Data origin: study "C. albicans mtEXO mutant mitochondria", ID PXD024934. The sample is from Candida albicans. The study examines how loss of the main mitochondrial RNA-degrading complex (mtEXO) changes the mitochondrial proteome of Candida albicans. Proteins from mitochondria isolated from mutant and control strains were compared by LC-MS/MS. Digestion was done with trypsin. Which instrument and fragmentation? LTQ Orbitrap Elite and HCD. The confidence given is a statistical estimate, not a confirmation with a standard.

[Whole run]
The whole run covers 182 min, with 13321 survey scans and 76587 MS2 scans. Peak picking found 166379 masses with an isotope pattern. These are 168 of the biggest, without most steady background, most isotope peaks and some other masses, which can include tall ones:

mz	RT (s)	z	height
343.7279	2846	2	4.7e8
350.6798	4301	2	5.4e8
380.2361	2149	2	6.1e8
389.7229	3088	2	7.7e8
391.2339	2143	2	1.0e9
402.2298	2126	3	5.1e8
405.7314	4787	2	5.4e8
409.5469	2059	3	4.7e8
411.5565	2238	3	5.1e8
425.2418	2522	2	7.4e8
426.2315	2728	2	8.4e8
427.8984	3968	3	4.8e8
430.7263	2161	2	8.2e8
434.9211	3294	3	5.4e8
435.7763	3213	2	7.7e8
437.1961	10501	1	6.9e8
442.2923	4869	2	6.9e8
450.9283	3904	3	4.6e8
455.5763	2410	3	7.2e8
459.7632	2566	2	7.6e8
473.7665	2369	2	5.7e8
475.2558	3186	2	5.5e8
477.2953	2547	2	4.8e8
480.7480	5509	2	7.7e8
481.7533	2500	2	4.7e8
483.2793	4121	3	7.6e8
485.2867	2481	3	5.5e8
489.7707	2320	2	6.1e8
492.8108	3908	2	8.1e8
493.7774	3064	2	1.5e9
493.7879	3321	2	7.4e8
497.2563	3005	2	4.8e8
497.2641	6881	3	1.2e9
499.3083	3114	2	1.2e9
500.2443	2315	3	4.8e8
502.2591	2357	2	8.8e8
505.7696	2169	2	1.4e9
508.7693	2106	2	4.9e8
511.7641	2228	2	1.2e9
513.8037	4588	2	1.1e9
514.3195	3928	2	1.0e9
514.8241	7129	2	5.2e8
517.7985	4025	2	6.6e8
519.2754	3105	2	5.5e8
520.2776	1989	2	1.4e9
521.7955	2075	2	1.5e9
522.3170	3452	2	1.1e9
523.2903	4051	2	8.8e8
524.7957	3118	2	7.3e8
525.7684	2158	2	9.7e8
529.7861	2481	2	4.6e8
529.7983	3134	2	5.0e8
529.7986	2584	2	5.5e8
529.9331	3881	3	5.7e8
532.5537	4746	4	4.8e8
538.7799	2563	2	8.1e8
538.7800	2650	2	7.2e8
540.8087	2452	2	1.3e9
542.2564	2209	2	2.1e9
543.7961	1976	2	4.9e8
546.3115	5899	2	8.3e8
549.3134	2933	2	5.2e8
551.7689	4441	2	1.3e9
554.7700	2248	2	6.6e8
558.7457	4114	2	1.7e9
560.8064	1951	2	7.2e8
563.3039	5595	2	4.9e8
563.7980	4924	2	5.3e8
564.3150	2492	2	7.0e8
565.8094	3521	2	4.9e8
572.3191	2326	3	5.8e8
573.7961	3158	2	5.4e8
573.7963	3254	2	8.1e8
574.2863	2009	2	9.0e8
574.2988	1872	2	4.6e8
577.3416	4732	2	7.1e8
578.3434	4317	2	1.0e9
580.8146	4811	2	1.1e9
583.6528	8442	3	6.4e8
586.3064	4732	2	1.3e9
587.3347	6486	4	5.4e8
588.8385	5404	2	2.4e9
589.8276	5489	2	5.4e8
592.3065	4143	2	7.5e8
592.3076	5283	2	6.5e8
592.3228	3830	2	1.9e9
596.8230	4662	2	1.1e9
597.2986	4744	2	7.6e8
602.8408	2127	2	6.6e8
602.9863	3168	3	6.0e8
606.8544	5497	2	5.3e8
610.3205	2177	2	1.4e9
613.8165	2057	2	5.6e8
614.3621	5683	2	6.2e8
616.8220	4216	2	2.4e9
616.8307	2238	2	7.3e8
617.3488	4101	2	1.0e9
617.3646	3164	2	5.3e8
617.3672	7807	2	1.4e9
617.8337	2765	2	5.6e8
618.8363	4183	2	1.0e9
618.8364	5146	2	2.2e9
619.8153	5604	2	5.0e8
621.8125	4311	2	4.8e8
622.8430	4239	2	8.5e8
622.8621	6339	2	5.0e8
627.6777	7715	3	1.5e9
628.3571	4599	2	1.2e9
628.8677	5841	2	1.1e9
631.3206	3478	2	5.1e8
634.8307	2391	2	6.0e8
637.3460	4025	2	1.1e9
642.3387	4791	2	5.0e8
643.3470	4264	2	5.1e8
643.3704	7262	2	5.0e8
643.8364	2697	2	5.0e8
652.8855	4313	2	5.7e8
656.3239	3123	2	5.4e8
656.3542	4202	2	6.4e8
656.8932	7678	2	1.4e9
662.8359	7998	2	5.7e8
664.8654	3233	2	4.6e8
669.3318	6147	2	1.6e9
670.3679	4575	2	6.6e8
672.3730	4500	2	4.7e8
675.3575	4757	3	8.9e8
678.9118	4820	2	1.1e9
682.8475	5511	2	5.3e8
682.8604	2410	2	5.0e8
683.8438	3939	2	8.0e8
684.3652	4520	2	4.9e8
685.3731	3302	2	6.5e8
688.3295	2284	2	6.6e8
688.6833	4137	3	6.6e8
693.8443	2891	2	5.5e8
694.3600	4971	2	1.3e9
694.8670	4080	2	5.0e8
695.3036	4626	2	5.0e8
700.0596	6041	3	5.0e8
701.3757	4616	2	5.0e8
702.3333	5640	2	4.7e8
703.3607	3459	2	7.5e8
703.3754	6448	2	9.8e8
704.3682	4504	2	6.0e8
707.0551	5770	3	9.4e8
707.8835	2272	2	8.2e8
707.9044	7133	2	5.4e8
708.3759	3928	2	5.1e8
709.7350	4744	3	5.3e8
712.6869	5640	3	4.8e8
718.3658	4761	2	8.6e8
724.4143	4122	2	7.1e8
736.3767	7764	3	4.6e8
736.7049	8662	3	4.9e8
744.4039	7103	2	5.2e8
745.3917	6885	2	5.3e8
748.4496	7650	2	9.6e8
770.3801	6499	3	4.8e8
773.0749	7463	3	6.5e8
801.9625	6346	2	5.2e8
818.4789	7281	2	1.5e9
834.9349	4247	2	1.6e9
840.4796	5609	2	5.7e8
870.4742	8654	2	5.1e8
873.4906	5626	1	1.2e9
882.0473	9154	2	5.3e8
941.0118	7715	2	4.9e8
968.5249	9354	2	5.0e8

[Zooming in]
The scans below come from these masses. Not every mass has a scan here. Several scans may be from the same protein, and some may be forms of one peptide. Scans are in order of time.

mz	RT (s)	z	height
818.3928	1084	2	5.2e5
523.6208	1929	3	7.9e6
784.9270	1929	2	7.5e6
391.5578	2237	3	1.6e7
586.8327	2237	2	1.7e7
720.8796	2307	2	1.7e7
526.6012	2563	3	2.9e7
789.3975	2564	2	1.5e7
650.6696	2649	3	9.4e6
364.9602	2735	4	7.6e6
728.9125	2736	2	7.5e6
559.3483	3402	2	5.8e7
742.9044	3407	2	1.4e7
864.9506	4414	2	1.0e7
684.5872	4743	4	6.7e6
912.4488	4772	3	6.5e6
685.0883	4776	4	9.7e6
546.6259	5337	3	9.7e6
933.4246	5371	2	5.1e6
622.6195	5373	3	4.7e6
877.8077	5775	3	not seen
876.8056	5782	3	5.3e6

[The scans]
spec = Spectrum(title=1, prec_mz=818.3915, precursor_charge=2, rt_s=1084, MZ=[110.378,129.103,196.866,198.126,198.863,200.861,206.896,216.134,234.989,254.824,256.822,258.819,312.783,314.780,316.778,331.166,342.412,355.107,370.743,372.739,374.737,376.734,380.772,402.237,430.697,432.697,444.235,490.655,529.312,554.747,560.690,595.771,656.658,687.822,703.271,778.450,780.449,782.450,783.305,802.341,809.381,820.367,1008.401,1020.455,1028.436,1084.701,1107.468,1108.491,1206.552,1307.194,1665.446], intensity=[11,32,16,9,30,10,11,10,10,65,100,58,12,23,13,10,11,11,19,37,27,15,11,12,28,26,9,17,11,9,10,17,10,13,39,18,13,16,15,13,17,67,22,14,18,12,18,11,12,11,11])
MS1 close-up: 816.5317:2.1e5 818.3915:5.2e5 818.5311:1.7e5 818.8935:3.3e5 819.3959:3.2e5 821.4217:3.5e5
Ranked matches:
1. SKDVVVGNNENSHSK with a sodium ion in place of a proton (+21.982 Da); the site is not settled: about even
Source protein: Slk19p (KER1, Q5ADT0), if the peptide is right
Peaks accounted for: y9 1008.401, y10 1107.468, y11 1206.552, b2 216.134, b3 331.166, y1-18 129.103, b2-18 198.126, p-18^2 809.381

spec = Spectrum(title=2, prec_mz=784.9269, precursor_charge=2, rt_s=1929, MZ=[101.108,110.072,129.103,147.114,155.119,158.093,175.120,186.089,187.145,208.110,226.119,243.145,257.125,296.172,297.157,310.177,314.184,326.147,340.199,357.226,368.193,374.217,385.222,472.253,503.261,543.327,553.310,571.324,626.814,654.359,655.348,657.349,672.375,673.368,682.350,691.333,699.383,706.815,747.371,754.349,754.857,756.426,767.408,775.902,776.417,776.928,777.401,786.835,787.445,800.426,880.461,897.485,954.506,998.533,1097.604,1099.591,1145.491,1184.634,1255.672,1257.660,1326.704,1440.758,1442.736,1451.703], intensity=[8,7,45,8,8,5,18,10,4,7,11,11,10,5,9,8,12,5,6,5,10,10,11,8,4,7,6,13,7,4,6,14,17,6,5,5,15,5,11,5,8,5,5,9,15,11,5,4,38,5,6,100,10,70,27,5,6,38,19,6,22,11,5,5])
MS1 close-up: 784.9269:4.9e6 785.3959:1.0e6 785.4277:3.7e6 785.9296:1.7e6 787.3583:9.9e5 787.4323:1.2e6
Ranked matches:
1. KNAASVTPTPVEAQR: almost certain
Source protein: Slk19p (KER1, Q5ADT0)
Peaks accounted for: y1 175.120, y3 374.217, y4 503.261, y6 699.383, y7 800.426, y8 897.485, y9 998.533, y10 1097.604, y11 1184.634, y12 1255.672, y13 1326.704, y14 1440.758, b2 243.145, b3 314.184, b4 385.222, b5 472.253, b6 571.324, b7 672.375, y1-17 158.093, y6-17 682.350, y8-17 880.461, b2-17 226.119, b3-18 296.172, b3-17 297.157, b4-17 368.193, b6-18 553.310, b7-18 654.359, b7-17 655.348, a1 101.108, a4 357.226, a6 543.327, p-17^2 776.417, internal NA 186.089, internal NAA 257.125

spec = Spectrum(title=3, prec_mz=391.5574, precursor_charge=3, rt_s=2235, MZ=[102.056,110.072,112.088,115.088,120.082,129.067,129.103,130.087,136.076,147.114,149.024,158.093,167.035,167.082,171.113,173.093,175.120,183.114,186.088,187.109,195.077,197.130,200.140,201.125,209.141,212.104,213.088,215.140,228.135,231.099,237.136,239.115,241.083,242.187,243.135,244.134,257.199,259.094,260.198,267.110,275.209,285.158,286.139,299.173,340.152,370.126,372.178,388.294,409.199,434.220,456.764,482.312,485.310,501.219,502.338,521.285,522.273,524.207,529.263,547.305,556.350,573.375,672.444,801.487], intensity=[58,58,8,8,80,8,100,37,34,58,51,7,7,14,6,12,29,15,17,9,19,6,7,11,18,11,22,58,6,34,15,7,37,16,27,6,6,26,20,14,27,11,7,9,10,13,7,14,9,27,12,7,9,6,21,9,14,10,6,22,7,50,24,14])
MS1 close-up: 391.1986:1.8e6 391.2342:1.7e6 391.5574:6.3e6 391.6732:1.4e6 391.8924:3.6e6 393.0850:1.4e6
Ranked matches:
1. LEEEVANLKK: almost certain
Source protein: Slk19p (KER1, Q5ADT0)
Peaks accounted for: y1 147.114, y2 275.209, y3 388.294, y4 502.338, y5 573.375, y6 672.444, y7 801.487, b2 243.135, b3 372.178, b4 501.219, y1-18 129.103, y1-17 130.087, y2-18 257.199, y4-17 485.310, y5-17 556.350, y8-18^2 456.764, y9-18^2 521.285, a2 215.140, internal VAN 285.158, internal ANL 299.173, imm. E 102.056

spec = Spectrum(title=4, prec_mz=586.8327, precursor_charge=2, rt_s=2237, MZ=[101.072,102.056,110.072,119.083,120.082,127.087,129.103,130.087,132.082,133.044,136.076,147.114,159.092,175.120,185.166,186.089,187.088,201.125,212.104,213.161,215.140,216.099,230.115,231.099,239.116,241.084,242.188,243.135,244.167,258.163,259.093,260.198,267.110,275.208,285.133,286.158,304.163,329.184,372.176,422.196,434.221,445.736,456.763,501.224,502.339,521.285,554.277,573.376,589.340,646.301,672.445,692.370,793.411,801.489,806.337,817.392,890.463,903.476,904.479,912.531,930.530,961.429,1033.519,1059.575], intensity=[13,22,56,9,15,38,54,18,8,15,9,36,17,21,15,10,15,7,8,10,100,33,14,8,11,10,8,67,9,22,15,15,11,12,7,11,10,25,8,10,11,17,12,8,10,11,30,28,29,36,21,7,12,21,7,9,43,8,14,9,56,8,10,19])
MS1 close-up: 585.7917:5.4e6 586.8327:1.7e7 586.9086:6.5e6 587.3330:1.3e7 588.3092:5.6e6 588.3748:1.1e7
The same neutral mass as scan 3, in a different charge state and at about the same time. The peaks in common include scan 3's b3, b4, y1, y2, y4, y5, y6 and y7.
Ranked matches:
1. LEEEVANLKK: almost certain
Source protein: Slk19p (KER1, Q5ADT0)
Peaks accounted for: y1 147.114, y2 275.208, y4 502.339, y5 573.376, y6 672.445, y7 801.489, y8 930.530, y9 1059.575, b2 243.135, b3 372.176, b4 501.224, y1-18 129.103, y1-17 130.087, y8-18^2 456.763, y9-18^2 521.285, a2 215.140, imm. E 102.056
Likely interfering peptide: FHHWGC[Carbamidomethyl]QC[Carbamidomethyl]PDC[Carbamidomethyl]VR (3+, m/z 586.91): y1 175.120, b3 422.196, y3 434.221, y5 646.301, y6 806.337

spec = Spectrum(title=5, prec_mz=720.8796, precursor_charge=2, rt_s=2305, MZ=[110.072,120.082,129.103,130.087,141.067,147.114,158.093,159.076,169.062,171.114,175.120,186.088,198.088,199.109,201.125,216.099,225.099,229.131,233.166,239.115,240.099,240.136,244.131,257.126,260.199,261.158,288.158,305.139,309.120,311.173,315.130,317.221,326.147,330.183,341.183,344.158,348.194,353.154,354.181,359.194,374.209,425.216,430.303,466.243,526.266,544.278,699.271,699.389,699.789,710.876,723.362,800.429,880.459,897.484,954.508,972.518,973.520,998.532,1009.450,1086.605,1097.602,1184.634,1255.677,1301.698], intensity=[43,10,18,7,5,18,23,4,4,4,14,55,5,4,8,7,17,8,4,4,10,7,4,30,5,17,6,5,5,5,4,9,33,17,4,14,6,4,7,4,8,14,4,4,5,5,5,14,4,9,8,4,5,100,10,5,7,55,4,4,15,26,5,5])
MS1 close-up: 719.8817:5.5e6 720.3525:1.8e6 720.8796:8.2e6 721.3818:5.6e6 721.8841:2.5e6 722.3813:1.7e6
Compared with scan 2, this peptide measures about 128.09 Da lighter. Recurring here: scan 2's y1, y7, y8, y9, y10, y11 and y12. Moved by the same mass: scan 2's b3 to 186.088 (b2 here), b4 to 257.126 (b3 here), b5 to 344.158 (b4 here), b7 to 544.278 (b6 here).
Ranked matches:
1. NAASVTPTPVEAQR: almost certain
Source protein: Slk19p (KER1, Q5ADT0)
Peaks accounted for: y1 175.120, y7 800.429, y8 897.484, y9 998.532, y10 1097.602, y11 1184.634, y12 1255.677, b2 186.088, b3 257.126, b4 344.158, b6 544.278, y8-17 880.459, b2-17 169.062, b3-18 239.115, b3-17 240.099, b4-18 326.147, b5-18 425.216, b6-18 526.266, a2 158.093, a3 229.131, internal AS-18 141.067, internal AS 159.076, internal TP-28 171.114, internal TP 199.109, internal VT 201.125, internal SVT 288.158, internal ASVT 359.194
Likely interfering peptide: HSQIGQNNEIGLK (2+, m/z 719.38): y1 147.114, b2 225.099, y2 260.199, y3 317.221, y4 430.303, b4 466.243, y9 972.518

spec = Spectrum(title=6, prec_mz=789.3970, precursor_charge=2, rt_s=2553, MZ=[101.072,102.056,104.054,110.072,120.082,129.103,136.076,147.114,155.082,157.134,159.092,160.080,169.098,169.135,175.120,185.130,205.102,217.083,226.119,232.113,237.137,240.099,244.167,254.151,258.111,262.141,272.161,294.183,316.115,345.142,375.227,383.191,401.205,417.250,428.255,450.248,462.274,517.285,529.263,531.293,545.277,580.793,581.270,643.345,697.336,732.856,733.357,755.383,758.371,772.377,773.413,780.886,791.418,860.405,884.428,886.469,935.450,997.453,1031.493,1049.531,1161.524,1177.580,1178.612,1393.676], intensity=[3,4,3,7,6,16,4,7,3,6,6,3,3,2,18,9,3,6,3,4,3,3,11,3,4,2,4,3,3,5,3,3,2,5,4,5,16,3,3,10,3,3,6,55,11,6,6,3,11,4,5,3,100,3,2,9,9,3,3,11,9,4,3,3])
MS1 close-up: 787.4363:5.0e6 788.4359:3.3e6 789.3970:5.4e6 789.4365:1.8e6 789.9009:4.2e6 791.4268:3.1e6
Ranked matches:
1. LASEQYKDPELER: almost certain
Source protein: Slk19p (KER1, Q5ADT0)
Peaks accounted for: y1 175.120, y3 417.250, y5 643.345, y6 758.371, y7 886.469, y8 1049.531, y9 1177.580, y11 1393.676, y11^2 697.336, y12^2 732.856, b2 185.130, b3 272.161, b4 401.205, b5 529.263, b8 935.450, b10^2 581.270, y9-17^2 580.793, b3-18 254.151, b4-18 383.191, a2 157.134, a3 244.167, p-17^2 780.886, internal SE 217.083, internal EQ-18 240.099, internal EQ 258.111, internal SEQ 345.142, imm. Q 101.072, imm. E 102.056, imm. Y 136.076, y12^2+i 733.357

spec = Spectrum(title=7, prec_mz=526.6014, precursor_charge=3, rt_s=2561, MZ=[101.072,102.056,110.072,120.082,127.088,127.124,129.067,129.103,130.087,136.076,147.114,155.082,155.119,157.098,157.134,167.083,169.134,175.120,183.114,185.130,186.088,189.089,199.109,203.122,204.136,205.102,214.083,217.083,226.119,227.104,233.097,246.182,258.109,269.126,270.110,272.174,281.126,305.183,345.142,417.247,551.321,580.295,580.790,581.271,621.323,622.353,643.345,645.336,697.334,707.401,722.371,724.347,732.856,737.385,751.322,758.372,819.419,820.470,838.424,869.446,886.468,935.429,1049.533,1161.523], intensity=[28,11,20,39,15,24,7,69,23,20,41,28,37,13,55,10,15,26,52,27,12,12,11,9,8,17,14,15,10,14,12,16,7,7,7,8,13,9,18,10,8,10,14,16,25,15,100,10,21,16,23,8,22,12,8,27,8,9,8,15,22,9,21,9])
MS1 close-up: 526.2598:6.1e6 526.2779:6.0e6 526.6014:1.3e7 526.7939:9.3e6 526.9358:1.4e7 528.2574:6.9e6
The same neutral mass as scan 6, in a different charge state and at about the same time. Recurring here: that scan's y1, y3, y5, y6, y7, y8, y11^2 and y12^2.
Ranked matches:
1. LASEQYKDPELER: almost certain
Source protein: Slk19p (KER1, Q5ADT0)
Peaks accounted for: y1 175.120, y3 417.247, y5 643.345, y6 758.372, y7 886.468, y8 1049.533, y11^2 697.334, y12^2 732.856, b2 185.130, b10^2 581.271, y7-17 869.446, y9-18^2 580.295, y9-17^2 580.790, y12-17^2 724.347, a2 157.134, internal SEQ 345.142, imm. Q 101.072, imm. E 102.056, imm. Y 136.076

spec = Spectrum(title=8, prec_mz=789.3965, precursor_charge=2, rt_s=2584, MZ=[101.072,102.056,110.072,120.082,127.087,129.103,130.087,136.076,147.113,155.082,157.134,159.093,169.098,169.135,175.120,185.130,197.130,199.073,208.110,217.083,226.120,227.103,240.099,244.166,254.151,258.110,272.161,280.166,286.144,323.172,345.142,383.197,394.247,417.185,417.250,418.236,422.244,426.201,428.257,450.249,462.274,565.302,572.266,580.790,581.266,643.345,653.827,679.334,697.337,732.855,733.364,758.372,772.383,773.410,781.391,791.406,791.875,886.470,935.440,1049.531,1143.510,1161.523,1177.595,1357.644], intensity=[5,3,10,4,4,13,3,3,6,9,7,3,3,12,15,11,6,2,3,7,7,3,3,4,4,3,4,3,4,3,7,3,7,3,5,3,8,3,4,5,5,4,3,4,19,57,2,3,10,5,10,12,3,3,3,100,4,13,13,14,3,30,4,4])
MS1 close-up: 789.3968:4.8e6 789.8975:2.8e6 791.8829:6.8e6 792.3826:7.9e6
Same precursor as scan 6. Recurring here: that scan's y3, y5, y6, y7, y8, y9, y11^2 and y12^2.
Ranked matches:
1. LASEQYKDPELER: almost certain
Source protein: Slk19p (KER1, Q5ADT0)
Peaks accounted for: y1 175.120, y3 417.250, y5 643.345, y6 758.372, y7 886.470, y8 1049.531, y9 1177.595, y10^2 653.827, y11^2 697.337, y12^2 732.855, b2 185.130, b3 272.161, y9-17^2 580.790, b3-18 254.151, b4-18 383.197, a2 157.134, a3 244.166, internal SE-18 199.073, internal SE 217.083, internal PE 227.103, internal EQ-18 240.099, internal EQ 258.110, internal SEQ 345.142, imm. Q 101.072, imm. E 102.056, imm. Y 136.076

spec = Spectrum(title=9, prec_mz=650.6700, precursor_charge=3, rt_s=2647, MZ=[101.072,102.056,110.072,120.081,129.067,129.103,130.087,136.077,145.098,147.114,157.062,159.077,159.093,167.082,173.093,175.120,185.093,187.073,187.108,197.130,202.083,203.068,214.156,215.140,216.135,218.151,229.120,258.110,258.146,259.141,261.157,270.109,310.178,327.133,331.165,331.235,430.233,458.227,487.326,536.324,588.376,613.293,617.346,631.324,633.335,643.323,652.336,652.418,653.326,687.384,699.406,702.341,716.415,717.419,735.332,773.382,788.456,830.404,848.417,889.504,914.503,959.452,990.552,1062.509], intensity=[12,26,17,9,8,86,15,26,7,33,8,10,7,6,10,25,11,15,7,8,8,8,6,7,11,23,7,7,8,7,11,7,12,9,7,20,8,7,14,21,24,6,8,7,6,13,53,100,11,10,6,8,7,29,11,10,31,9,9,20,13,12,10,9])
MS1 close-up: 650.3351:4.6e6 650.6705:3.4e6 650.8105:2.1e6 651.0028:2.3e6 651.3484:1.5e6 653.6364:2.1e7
Ranked matches:
1. SKDVNSAAGETTAETGVIAK with an M+1 precursor: almost certain
Source protein: Slk19p (KER1, Q5ADT0)
Peaks accounted for: y1 147.114, y2 218.151, y3 331.235, y5 487.326, y6 588.376, y7 717.419, y8 788.456, y9 889.504, y10 990.552, b2 216.135, b3 331.165, b4 430.233, b7 702.341, b8 773.382, b9 830.404, b10 959.452, y1-18 129.103, y1-17 130.087, y7-18 699.406, b6-18 613.293, internal AGE 258.110, internal TGV 258.146, imm. E 102.056

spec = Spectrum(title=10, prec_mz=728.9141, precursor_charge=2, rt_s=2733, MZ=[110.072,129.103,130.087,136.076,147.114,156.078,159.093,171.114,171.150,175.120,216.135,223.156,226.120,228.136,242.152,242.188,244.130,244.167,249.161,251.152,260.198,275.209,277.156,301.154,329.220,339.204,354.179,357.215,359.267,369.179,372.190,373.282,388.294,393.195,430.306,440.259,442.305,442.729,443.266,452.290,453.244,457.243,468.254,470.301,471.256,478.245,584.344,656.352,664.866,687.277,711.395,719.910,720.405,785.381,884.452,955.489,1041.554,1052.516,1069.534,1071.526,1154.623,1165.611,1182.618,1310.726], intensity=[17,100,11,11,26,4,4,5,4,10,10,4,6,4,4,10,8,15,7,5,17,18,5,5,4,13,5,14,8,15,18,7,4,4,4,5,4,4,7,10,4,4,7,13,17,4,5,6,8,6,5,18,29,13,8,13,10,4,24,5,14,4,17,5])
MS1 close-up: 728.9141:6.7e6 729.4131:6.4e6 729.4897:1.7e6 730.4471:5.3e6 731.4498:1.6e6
Compared with scan 4, the neutral mass is about 284.16 Da heavier. Recurring here: that scan's y1 and y2. Moved by the same mass: that scan's b4 to 785.381 (b6 here).
Ranked matches:
1. QRLEEEVANLKK: highly likely
Source protein: Slk19p (KER1, Q5ADT0)
Peaks accounted for: y1 147.114, y2 275.209, y3 388.294, b6 785.381, b6^2 393.195, b7 884.452, b7^2 442.729, b8 955.489, b8^2 478.245, b9 1069.534, b10 1182.618, y1-18 129.103, y1-17 130.087, y9-18 1041.554, a10 1154.623, p-18^2 719.910, p-17^2 720.405

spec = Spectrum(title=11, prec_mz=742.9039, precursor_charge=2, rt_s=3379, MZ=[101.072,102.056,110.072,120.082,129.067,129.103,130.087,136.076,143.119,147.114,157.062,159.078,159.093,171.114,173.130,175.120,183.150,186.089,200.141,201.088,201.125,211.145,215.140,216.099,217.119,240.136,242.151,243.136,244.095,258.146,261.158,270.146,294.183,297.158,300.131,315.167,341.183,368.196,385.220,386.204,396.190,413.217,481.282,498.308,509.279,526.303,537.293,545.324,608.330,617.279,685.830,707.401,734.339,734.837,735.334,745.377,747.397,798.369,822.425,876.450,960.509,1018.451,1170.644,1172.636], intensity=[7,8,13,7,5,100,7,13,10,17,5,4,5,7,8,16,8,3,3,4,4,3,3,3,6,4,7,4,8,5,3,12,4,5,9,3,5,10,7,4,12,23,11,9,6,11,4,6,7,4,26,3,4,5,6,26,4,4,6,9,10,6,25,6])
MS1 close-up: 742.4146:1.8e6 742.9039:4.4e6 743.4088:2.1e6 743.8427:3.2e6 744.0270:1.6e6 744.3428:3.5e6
Ranked matches:
1. DAKPIGGVTALDAEK: highly likely
Source protein: Slk19p (KER1, Q5ADT0)
Peaks accounted for: y1 147.114, y7 747.397, y10 960.509, y11^2 537.293, y12 1170.644, b3 315.167, y1-18 129.103, y1-17 130.087, y2-18 258.146, b3-18 297.158, b9-17 822.425, a2 159.078, imm. E 102.056

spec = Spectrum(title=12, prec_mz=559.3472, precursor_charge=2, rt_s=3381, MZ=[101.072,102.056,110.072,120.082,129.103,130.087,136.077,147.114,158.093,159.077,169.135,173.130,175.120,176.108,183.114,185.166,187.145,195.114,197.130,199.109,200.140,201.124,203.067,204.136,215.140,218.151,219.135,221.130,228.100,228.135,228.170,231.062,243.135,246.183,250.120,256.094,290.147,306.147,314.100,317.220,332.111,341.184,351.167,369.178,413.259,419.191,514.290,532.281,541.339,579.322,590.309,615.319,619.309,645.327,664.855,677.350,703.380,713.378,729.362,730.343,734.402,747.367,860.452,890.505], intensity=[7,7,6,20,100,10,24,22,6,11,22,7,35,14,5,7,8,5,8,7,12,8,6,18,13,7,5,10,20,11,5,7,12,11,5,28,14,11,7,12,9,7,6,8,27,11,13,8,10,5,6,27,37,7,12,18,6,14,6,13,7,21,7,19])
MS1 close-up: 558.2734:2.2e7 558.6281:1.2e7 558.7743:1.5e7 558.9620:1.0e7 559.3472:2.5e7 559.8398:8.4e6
Ranked matches: unidentified

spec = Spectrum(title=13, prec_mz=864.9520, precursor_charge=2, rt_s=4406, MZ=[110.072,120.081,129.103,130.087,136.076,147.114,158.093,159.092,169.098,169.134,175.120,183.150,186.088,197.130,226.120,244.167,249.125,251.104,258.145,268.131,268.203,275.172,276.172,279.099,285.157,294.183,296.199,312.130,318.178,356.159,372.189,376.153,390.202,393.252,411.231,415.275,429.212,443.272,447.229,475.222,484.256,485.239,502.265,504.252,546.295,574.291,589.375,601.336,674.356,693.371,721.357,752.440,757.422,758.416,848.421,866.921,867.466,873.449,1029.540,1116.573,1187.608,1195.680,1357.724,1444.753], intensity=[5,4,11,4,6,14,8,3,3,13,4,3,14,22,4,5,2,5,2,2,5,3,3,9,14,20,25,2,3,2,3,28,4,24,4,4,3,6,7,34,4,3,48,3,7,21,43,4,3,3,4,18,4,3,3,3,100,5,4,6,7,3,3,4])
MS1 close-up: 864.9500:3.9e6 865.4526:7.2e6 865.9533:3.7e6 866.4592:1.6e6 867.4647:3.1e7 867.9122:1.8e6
Ranked matches:
1. NAVSGIASGVSNAVPSGNK: almost certain
Source protein: Slk19p (KER1, Q5ADT0)
Peaks accounted for: y1 147.114, y3 318.178, y5 502.265, y6 601.336, y9 873.449, y11 1029.540, y12 1116.573, y13 1187.608, y15 1357.724, y16 1444.753, b2 186.088, b3 285.157, b4 372.189, b5 429.212, y1-18 129.103, y1-17 130.087, y5-18 484.256, y5-17 485.239, b3-17 268.131, a2 158.093, internal AVS 258.145, internal PSGN 356.159

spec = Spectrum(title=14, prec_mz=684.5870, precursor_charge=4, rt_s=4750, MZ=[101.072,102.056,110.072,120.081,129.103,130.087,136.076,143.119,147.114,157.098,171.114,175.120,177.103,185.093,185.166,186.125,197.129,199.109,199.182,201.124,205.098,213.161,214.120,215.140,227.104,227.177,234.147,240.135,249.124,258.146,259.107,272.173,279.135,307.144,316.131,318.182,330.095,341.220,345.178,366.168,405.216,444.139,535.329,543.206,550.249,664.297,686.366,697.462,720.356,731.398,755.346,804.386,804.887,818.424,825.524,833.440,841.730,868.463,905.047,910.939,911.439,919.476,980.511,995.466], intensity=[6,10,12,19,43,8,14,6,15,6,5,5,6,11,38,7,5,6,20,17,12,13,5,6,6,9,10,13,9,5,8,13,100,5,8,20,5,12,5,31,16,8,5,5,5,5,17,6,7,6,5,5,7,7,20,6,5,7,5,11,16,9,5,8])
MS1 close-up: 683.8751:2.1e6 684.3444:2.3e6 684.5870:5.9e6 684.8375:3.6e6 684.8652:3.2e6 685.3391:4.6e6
Ranked matches:
1. VIEFEKPEQTSSEGGHFLGISNDSK: highly likely
Source protein: Slk19p (KER1, Q5ADT0)
Peaks accounted for: y1 147.114, y2 234.147, y5 550.249, y7 720.356, y8 833.440, y9 980.511, y19^2 995.466, y23^3 841.730, b2 213.161, y1-18 129.103, y1-17 130.087, a2 185.166, internal GIS-18 240.135, internal GIS 258.146, internal FLG 318.182, internal FEK 405.216, imm. Q 101.072, imm. E 102.056, imm. H 110.072, imm. F 120.081

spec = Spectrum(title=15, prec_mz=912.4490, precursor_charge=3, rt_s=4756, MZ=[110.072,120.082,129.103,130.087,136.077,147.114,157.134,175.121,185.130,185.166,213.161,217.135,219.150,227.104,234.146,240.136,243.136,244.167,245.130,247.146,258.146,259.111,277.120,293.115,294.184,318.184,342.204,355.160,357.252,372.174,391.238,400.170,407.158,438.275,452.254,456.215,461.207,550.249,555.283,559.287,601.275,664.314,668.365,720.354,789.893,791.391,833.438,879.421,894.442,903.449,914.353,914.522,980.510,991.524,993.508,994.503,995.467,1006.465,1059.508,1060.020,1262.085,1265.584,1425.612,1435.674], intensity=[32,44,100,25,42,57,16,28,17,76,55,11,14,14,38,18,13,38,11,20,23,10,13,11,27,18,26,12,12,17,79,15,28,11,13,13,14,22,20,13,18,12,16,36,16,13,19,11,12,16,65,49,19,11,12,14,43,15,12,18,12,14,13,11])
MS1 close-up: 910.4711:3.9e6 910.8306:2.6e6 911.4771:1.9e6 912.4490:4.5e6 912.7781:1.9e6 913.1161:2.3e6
Same neutral mass as scan 14, at another charge and at about the same time. Recurring here: scan 14's b2, y1, y2, y5, y7, y8, y9 and y19^2.
Ranked matches:
1. VIEFEKPEQTSSEGGHFLGISNDSK: highly likely
Source protein: Slk19p (KER1, Q5ADT0)
Peaks accounted for: y1 147.114, y2 234.146, y5 550.249, y7 720.354, y8 833.438, y9 980.510, y10^2 559.287, y19^2 995.467, y20^2 1059.508, y23^2 1262.085, y24^3 879.421, b2 213.161, b3 342.204, y1-18 129.103, y1-17 130.087, a2 185.166, internal GIS-18 240.136, internal GIS 258.146, internal FLG 318.184, internal PEQ 355.160, imm. H 110.072, imm. F 120.082

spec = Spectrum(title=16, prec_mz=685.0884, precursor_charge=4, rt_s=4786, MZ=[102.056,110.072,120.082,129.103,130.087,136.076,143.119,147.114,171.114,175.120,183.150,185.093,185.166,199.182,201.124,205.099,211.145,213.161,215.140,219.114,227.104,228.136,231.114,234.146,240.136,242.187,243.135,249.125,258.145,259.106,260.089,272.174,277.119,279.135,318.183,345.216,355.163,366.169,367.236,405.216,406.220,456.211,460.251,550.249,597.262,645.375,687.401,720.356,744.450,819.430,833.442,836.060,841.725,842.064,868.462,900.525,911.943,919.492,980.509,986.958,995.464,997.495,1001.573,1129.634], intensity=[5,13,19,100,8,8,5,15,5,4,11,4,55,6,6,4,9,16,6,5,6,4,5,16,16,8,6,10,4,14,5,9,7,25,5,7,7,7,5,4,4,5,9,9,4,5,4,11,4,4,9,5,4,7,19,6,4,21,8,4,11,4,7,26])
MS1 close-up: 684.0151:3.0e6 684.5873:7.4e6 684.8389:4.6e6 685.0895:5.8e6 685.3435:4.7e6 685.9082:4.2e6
Ranked matches:
1. VIEFEKPEQTSSEGGHFLGISNDSK with an M+2 precursor: highly likely
Source protein: Slk19p (KER1, Q5ADT0)
Peaks accounted for: y1 147.114, y2 234.146, y5 550.249, y7 720.356, y8 833.442, y9 980.509, y19^2 995.464, y23^3 841.725, b2 213.161, y1-18 129.103, y1-17 130.087, y19-17^2 986.958, a2 185.166, internal GIS-18 240.136, internal GIS 258.145, internal FLG 318.183, internal PEQ 355.163, internal FEK 405.216, internal PEQT 456.211, imm. E 102.056, imm. H 110.072, imm. F 120.082, y23^3+i 842.064

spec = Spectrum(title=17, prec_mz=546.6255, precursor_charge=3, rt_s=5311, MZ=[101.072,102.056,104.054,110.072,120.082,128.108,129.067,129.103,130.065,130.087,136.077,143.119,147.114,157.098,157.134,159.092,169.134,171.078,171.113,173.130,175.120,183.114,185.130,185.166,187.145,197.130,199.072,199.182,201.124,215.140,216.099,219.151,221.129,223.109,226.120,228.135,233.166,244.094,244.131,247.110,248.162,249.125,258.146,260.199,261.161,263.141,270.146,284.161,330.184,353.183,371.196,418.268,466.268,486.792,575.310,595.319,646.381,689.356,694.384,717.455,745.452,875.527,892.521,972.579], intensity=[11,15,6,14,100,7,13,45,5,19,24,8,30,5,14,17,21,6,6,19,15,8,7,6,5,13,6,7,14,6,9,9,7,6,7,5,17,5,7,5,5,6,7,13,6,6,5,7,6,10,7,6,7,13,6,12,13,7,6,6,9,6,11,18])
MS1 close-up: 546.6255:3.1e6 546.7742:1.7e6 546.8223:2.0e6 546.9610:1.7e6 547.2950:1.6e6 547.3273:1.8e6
Ranked matches:
1. LFNDKLEFENLQK: about even
Source protein: Slk19p (KER1, Q5ADT0), if the peptide is right
Peaks accounted for: y1 147.114, y11^2 689.356, b2 261.161, y1-18 129.103, y1-17 130.087, y2-17 258.146, a2 233.166, imm. Q 101.072, imm. E 102.056, imm. F 120.082

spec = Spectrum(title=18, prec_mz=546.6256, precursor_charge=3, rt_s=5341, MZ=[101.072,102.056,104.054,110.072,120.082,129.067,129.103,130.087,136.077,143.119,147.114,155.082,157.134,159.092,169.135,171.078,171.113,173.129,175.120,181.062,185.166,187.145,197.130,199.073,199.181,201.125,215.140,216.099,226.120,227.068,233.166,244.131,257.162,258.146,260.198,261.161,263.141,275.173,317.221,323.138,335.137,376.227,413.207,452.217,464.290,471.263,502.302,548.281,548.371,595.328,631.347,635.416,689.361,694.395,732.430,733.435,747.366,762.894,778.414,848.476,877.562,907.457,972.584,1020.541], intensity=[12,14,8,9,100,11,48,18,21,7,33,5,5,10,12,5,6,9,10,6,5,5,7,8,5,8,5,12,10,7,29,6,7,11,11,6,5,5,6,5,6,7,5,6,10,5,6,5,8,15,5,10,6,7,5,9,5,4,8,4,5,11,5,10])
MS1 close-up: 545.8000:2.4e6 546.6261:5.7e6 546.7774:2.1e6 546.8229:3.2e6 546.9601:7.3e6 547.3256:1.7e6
Ranked matches:
1. LFNDKLEFENLQK: almost certain
Source protein: Slk19p (KER1, Q5ADT0)
Peaks accounted for: y1 147.114, y2 275.173, y4 502.302, y5 631.347, y6 778.414, y7 907.457, y8 1020.541, y11^2 689.361, y12^2 762.894, b2 261.161, y1-18 129.103, y1-17 130.087, y2-18 257.162, y2-17 258.146, a2 233.166, imm. Q 101.072, imm. E 102.056, imm. F 120.082

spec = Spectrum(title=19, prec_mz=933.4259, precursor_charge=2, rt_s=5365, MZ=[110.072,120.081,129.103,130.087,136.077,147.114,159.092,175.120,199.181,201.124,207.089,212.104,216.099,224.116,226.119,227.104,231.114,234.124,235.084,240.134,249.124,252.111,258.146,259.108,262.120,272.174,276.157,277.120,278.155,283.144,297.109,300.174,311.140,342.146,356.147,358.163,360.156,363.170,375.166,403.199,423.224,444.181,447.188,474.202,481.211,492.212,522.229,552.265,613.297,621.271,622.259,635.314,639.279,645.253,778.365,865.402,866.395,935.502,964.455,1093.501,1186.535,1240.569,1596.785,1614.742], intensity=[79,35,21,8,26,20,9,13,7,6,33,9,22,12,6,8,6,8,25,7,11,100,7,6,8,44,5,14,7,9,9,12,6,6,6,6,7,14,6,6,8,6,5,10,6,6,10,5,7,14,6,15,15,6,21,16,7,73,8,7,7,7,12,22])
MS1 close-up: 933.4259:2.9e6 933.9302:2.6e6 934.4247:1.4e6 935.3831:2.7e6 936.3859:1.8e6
Ranked matches:
1. HNPNYFEVSPEEFEK: almost certain
Source protein: Slk19p (KER1, Q5ADT0)
Peaks accounted for: y1 147.114, y2 276.157, y3 423.224, y4 552.265, y6 778.365, y7 865.402, y8 964.455, y9 1093.501, y10 1240.569, y13 1614.742, b2 252.111, y1-18 129.103, y1-17 130.087, y2-18 258.146, b2-17 235.084, a2 224.116, internal NP 212.104, internal PE 227.104, internal FE-28 249.124, internal FE-18 259.108, internal FE 277.120, internal YF-28 283.144, internal YF 311.140, internal PEE 356.147, internal PNY 375.166, imm. H 110.072, imm. F 120.081, imm. Y 136.077

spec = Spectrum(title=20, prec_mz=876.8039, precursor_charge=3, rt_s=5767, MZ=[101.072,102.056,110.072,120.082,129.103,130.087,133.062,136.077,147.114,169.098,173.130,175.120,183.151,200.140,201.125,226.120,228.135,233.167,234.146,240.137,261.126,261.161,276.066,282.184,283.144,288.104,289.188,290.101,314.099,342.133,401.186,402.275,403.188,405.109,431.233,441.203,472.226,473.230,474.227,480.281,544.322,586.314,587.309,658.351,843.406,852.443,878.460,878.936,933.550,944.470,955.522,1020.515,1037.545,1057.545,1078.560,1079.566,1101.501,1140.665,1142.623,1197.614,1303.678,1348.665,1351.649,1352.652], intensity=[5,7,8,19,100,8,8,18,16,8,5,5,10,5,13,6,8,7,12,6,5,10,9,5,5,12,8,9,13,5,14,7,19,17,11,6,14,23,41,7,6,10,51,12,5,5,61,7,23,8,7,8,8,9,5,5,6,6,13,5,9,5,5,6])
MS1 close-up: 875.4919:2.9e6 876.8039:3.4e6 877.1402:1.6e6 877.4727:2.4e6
Ranked matches:
1. DTKPIGGINANDIEEKPSVGIFVSK: highly likely
Source protein: Slk19p (KER1, Q5ADT0)
Peaks accounted for: y1 147.114, y2 234.146, y4 480.281, y9 933.550, y20^2 1037.545, y22^2 1142.623, y1-18 129.103, y1-17 130.087, b9-18 878.460, internal IGG 228.135, imm. E 102.056, imm. F 120.082
Likely interfering peptide: DC[Carbamidomethyl]EYQLDEIPDEVK (2+, m/z 876.89): b2 276.066, b3 405.109, y5 587.309, y9 1057.545, y11 1348.665

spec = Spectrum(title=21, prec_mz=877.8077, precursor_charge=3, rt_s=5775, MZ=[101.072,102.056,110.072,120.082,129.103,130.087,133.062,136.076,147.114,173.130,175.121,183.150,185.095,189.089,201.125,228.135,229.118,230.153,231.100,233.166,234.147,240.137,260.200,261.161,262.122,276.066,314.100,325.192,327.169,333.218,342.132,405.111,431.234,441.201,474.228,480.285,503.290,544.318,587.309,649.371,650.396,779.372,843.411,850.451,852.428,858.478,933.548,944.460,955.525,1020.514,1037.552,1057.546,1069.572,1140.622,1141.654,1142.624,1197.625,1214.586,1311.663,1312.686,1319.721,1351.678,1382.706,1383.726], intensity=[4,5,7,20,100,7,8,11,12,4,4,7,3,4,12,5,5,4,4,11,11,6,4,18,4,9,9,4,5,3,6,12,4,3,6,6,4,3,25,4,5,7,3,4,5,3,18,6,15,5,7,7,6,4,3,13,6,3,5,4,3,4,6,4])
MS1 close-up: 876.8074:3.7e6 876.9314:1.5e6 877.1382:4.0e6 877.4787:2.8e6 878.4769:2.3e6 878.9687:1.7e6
Ranked matches:
1. DTKPIGGINANDIEEKPSVGIFVSK with an M+3 precursor: highly likely
Source protein: Slk19p (KER1, Q5ADT0)
Peaks accounted for: y1 147.114, y2 234.147, y3 333.218, y4 480.285, y6 650.396, y9 933.548, y12 1319.721, y20^2 1037.552, y22^2 1142.624, y1-18 129.103, y1-17 130.087, b3-18 327.169, a2 189.089, internal IGG 228.135, internal PIGG 325.192, imm. E 102.056, imm. F 120.082

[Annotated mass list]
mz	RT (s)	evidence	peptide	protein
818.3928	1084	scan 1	SKDVVVGNNENSHSK with a sodium ion in place of a proton (+21.982 Da) (unlocalised) (only a guess)	KER1, if the peptide is right
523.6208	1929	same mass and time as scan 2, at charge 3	KNAASVTPTPVEAQR	KER1
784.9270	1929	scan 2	KNAASVTPTPVEAQR	KER1
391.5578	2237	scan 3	LEEEVANLKK	KER1
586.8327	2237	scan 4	LEEEVANLKK	KER1
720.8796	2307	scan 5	NAASVTPTPVEAQR	KER1
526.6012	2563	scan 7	LASEQYKDPELER	KER1
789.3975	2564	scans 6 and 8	LASEQYKDPELER	KER1
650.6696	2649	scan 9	SKDVNSAAGETTAETGVIAK with an M+1 precursor	KER1
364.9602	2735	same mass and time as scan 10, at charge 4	QRLEEEVANLKK	KER1
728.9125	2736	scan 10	QRLEEEVANLKK	KER1
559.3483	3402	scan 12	unassigned	-
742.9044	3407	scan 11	DAKPIGGVTALDAEK	KER1
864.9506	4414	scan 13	NAVSGIASGVSNAVPSGNK	KER1
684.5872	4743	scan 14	VIEFEKPEQTSSEGGHFLGISNDSK	KER1
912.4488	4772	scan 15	VIEFEKPEQTSSEGGHFLGISNDSK	KER1
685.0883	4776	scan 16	VIEFEKPEQTSSEGGHFLGISNDSK with an M+2 precursor	KER1
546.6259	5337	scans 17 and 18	LFNDKLEFENLQK	KER1
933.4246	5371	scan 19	HNPNYFEVSPEEFEK	KER1
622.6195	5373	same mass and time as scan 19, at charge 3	HNPNYFEVSPEEFEK	KER1
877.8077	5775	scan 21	DTKPIGGINANDIEEKPSVGIFVSK with an M+3 precursor	KER1
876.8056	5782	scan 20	DTKPIGGINANDIEEKPSVGIFVSK	KER1

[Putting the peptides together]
- Scans 2, 3, 4, 5, 6, 7, 8, 9, 10, 11, 13, 14, 15, 16, 18, 19, 20 and 21: 12 peptides of Slk19p (KER1, Q5ADT0). These scans cover residues 774-798, 809-821, 839-863, 937-955, 1010-1024, 1045-1064, 1087-1101, 1108-1132 and 1167-1181 of its 1197 residues. Scans 1 and 17 may belong here too.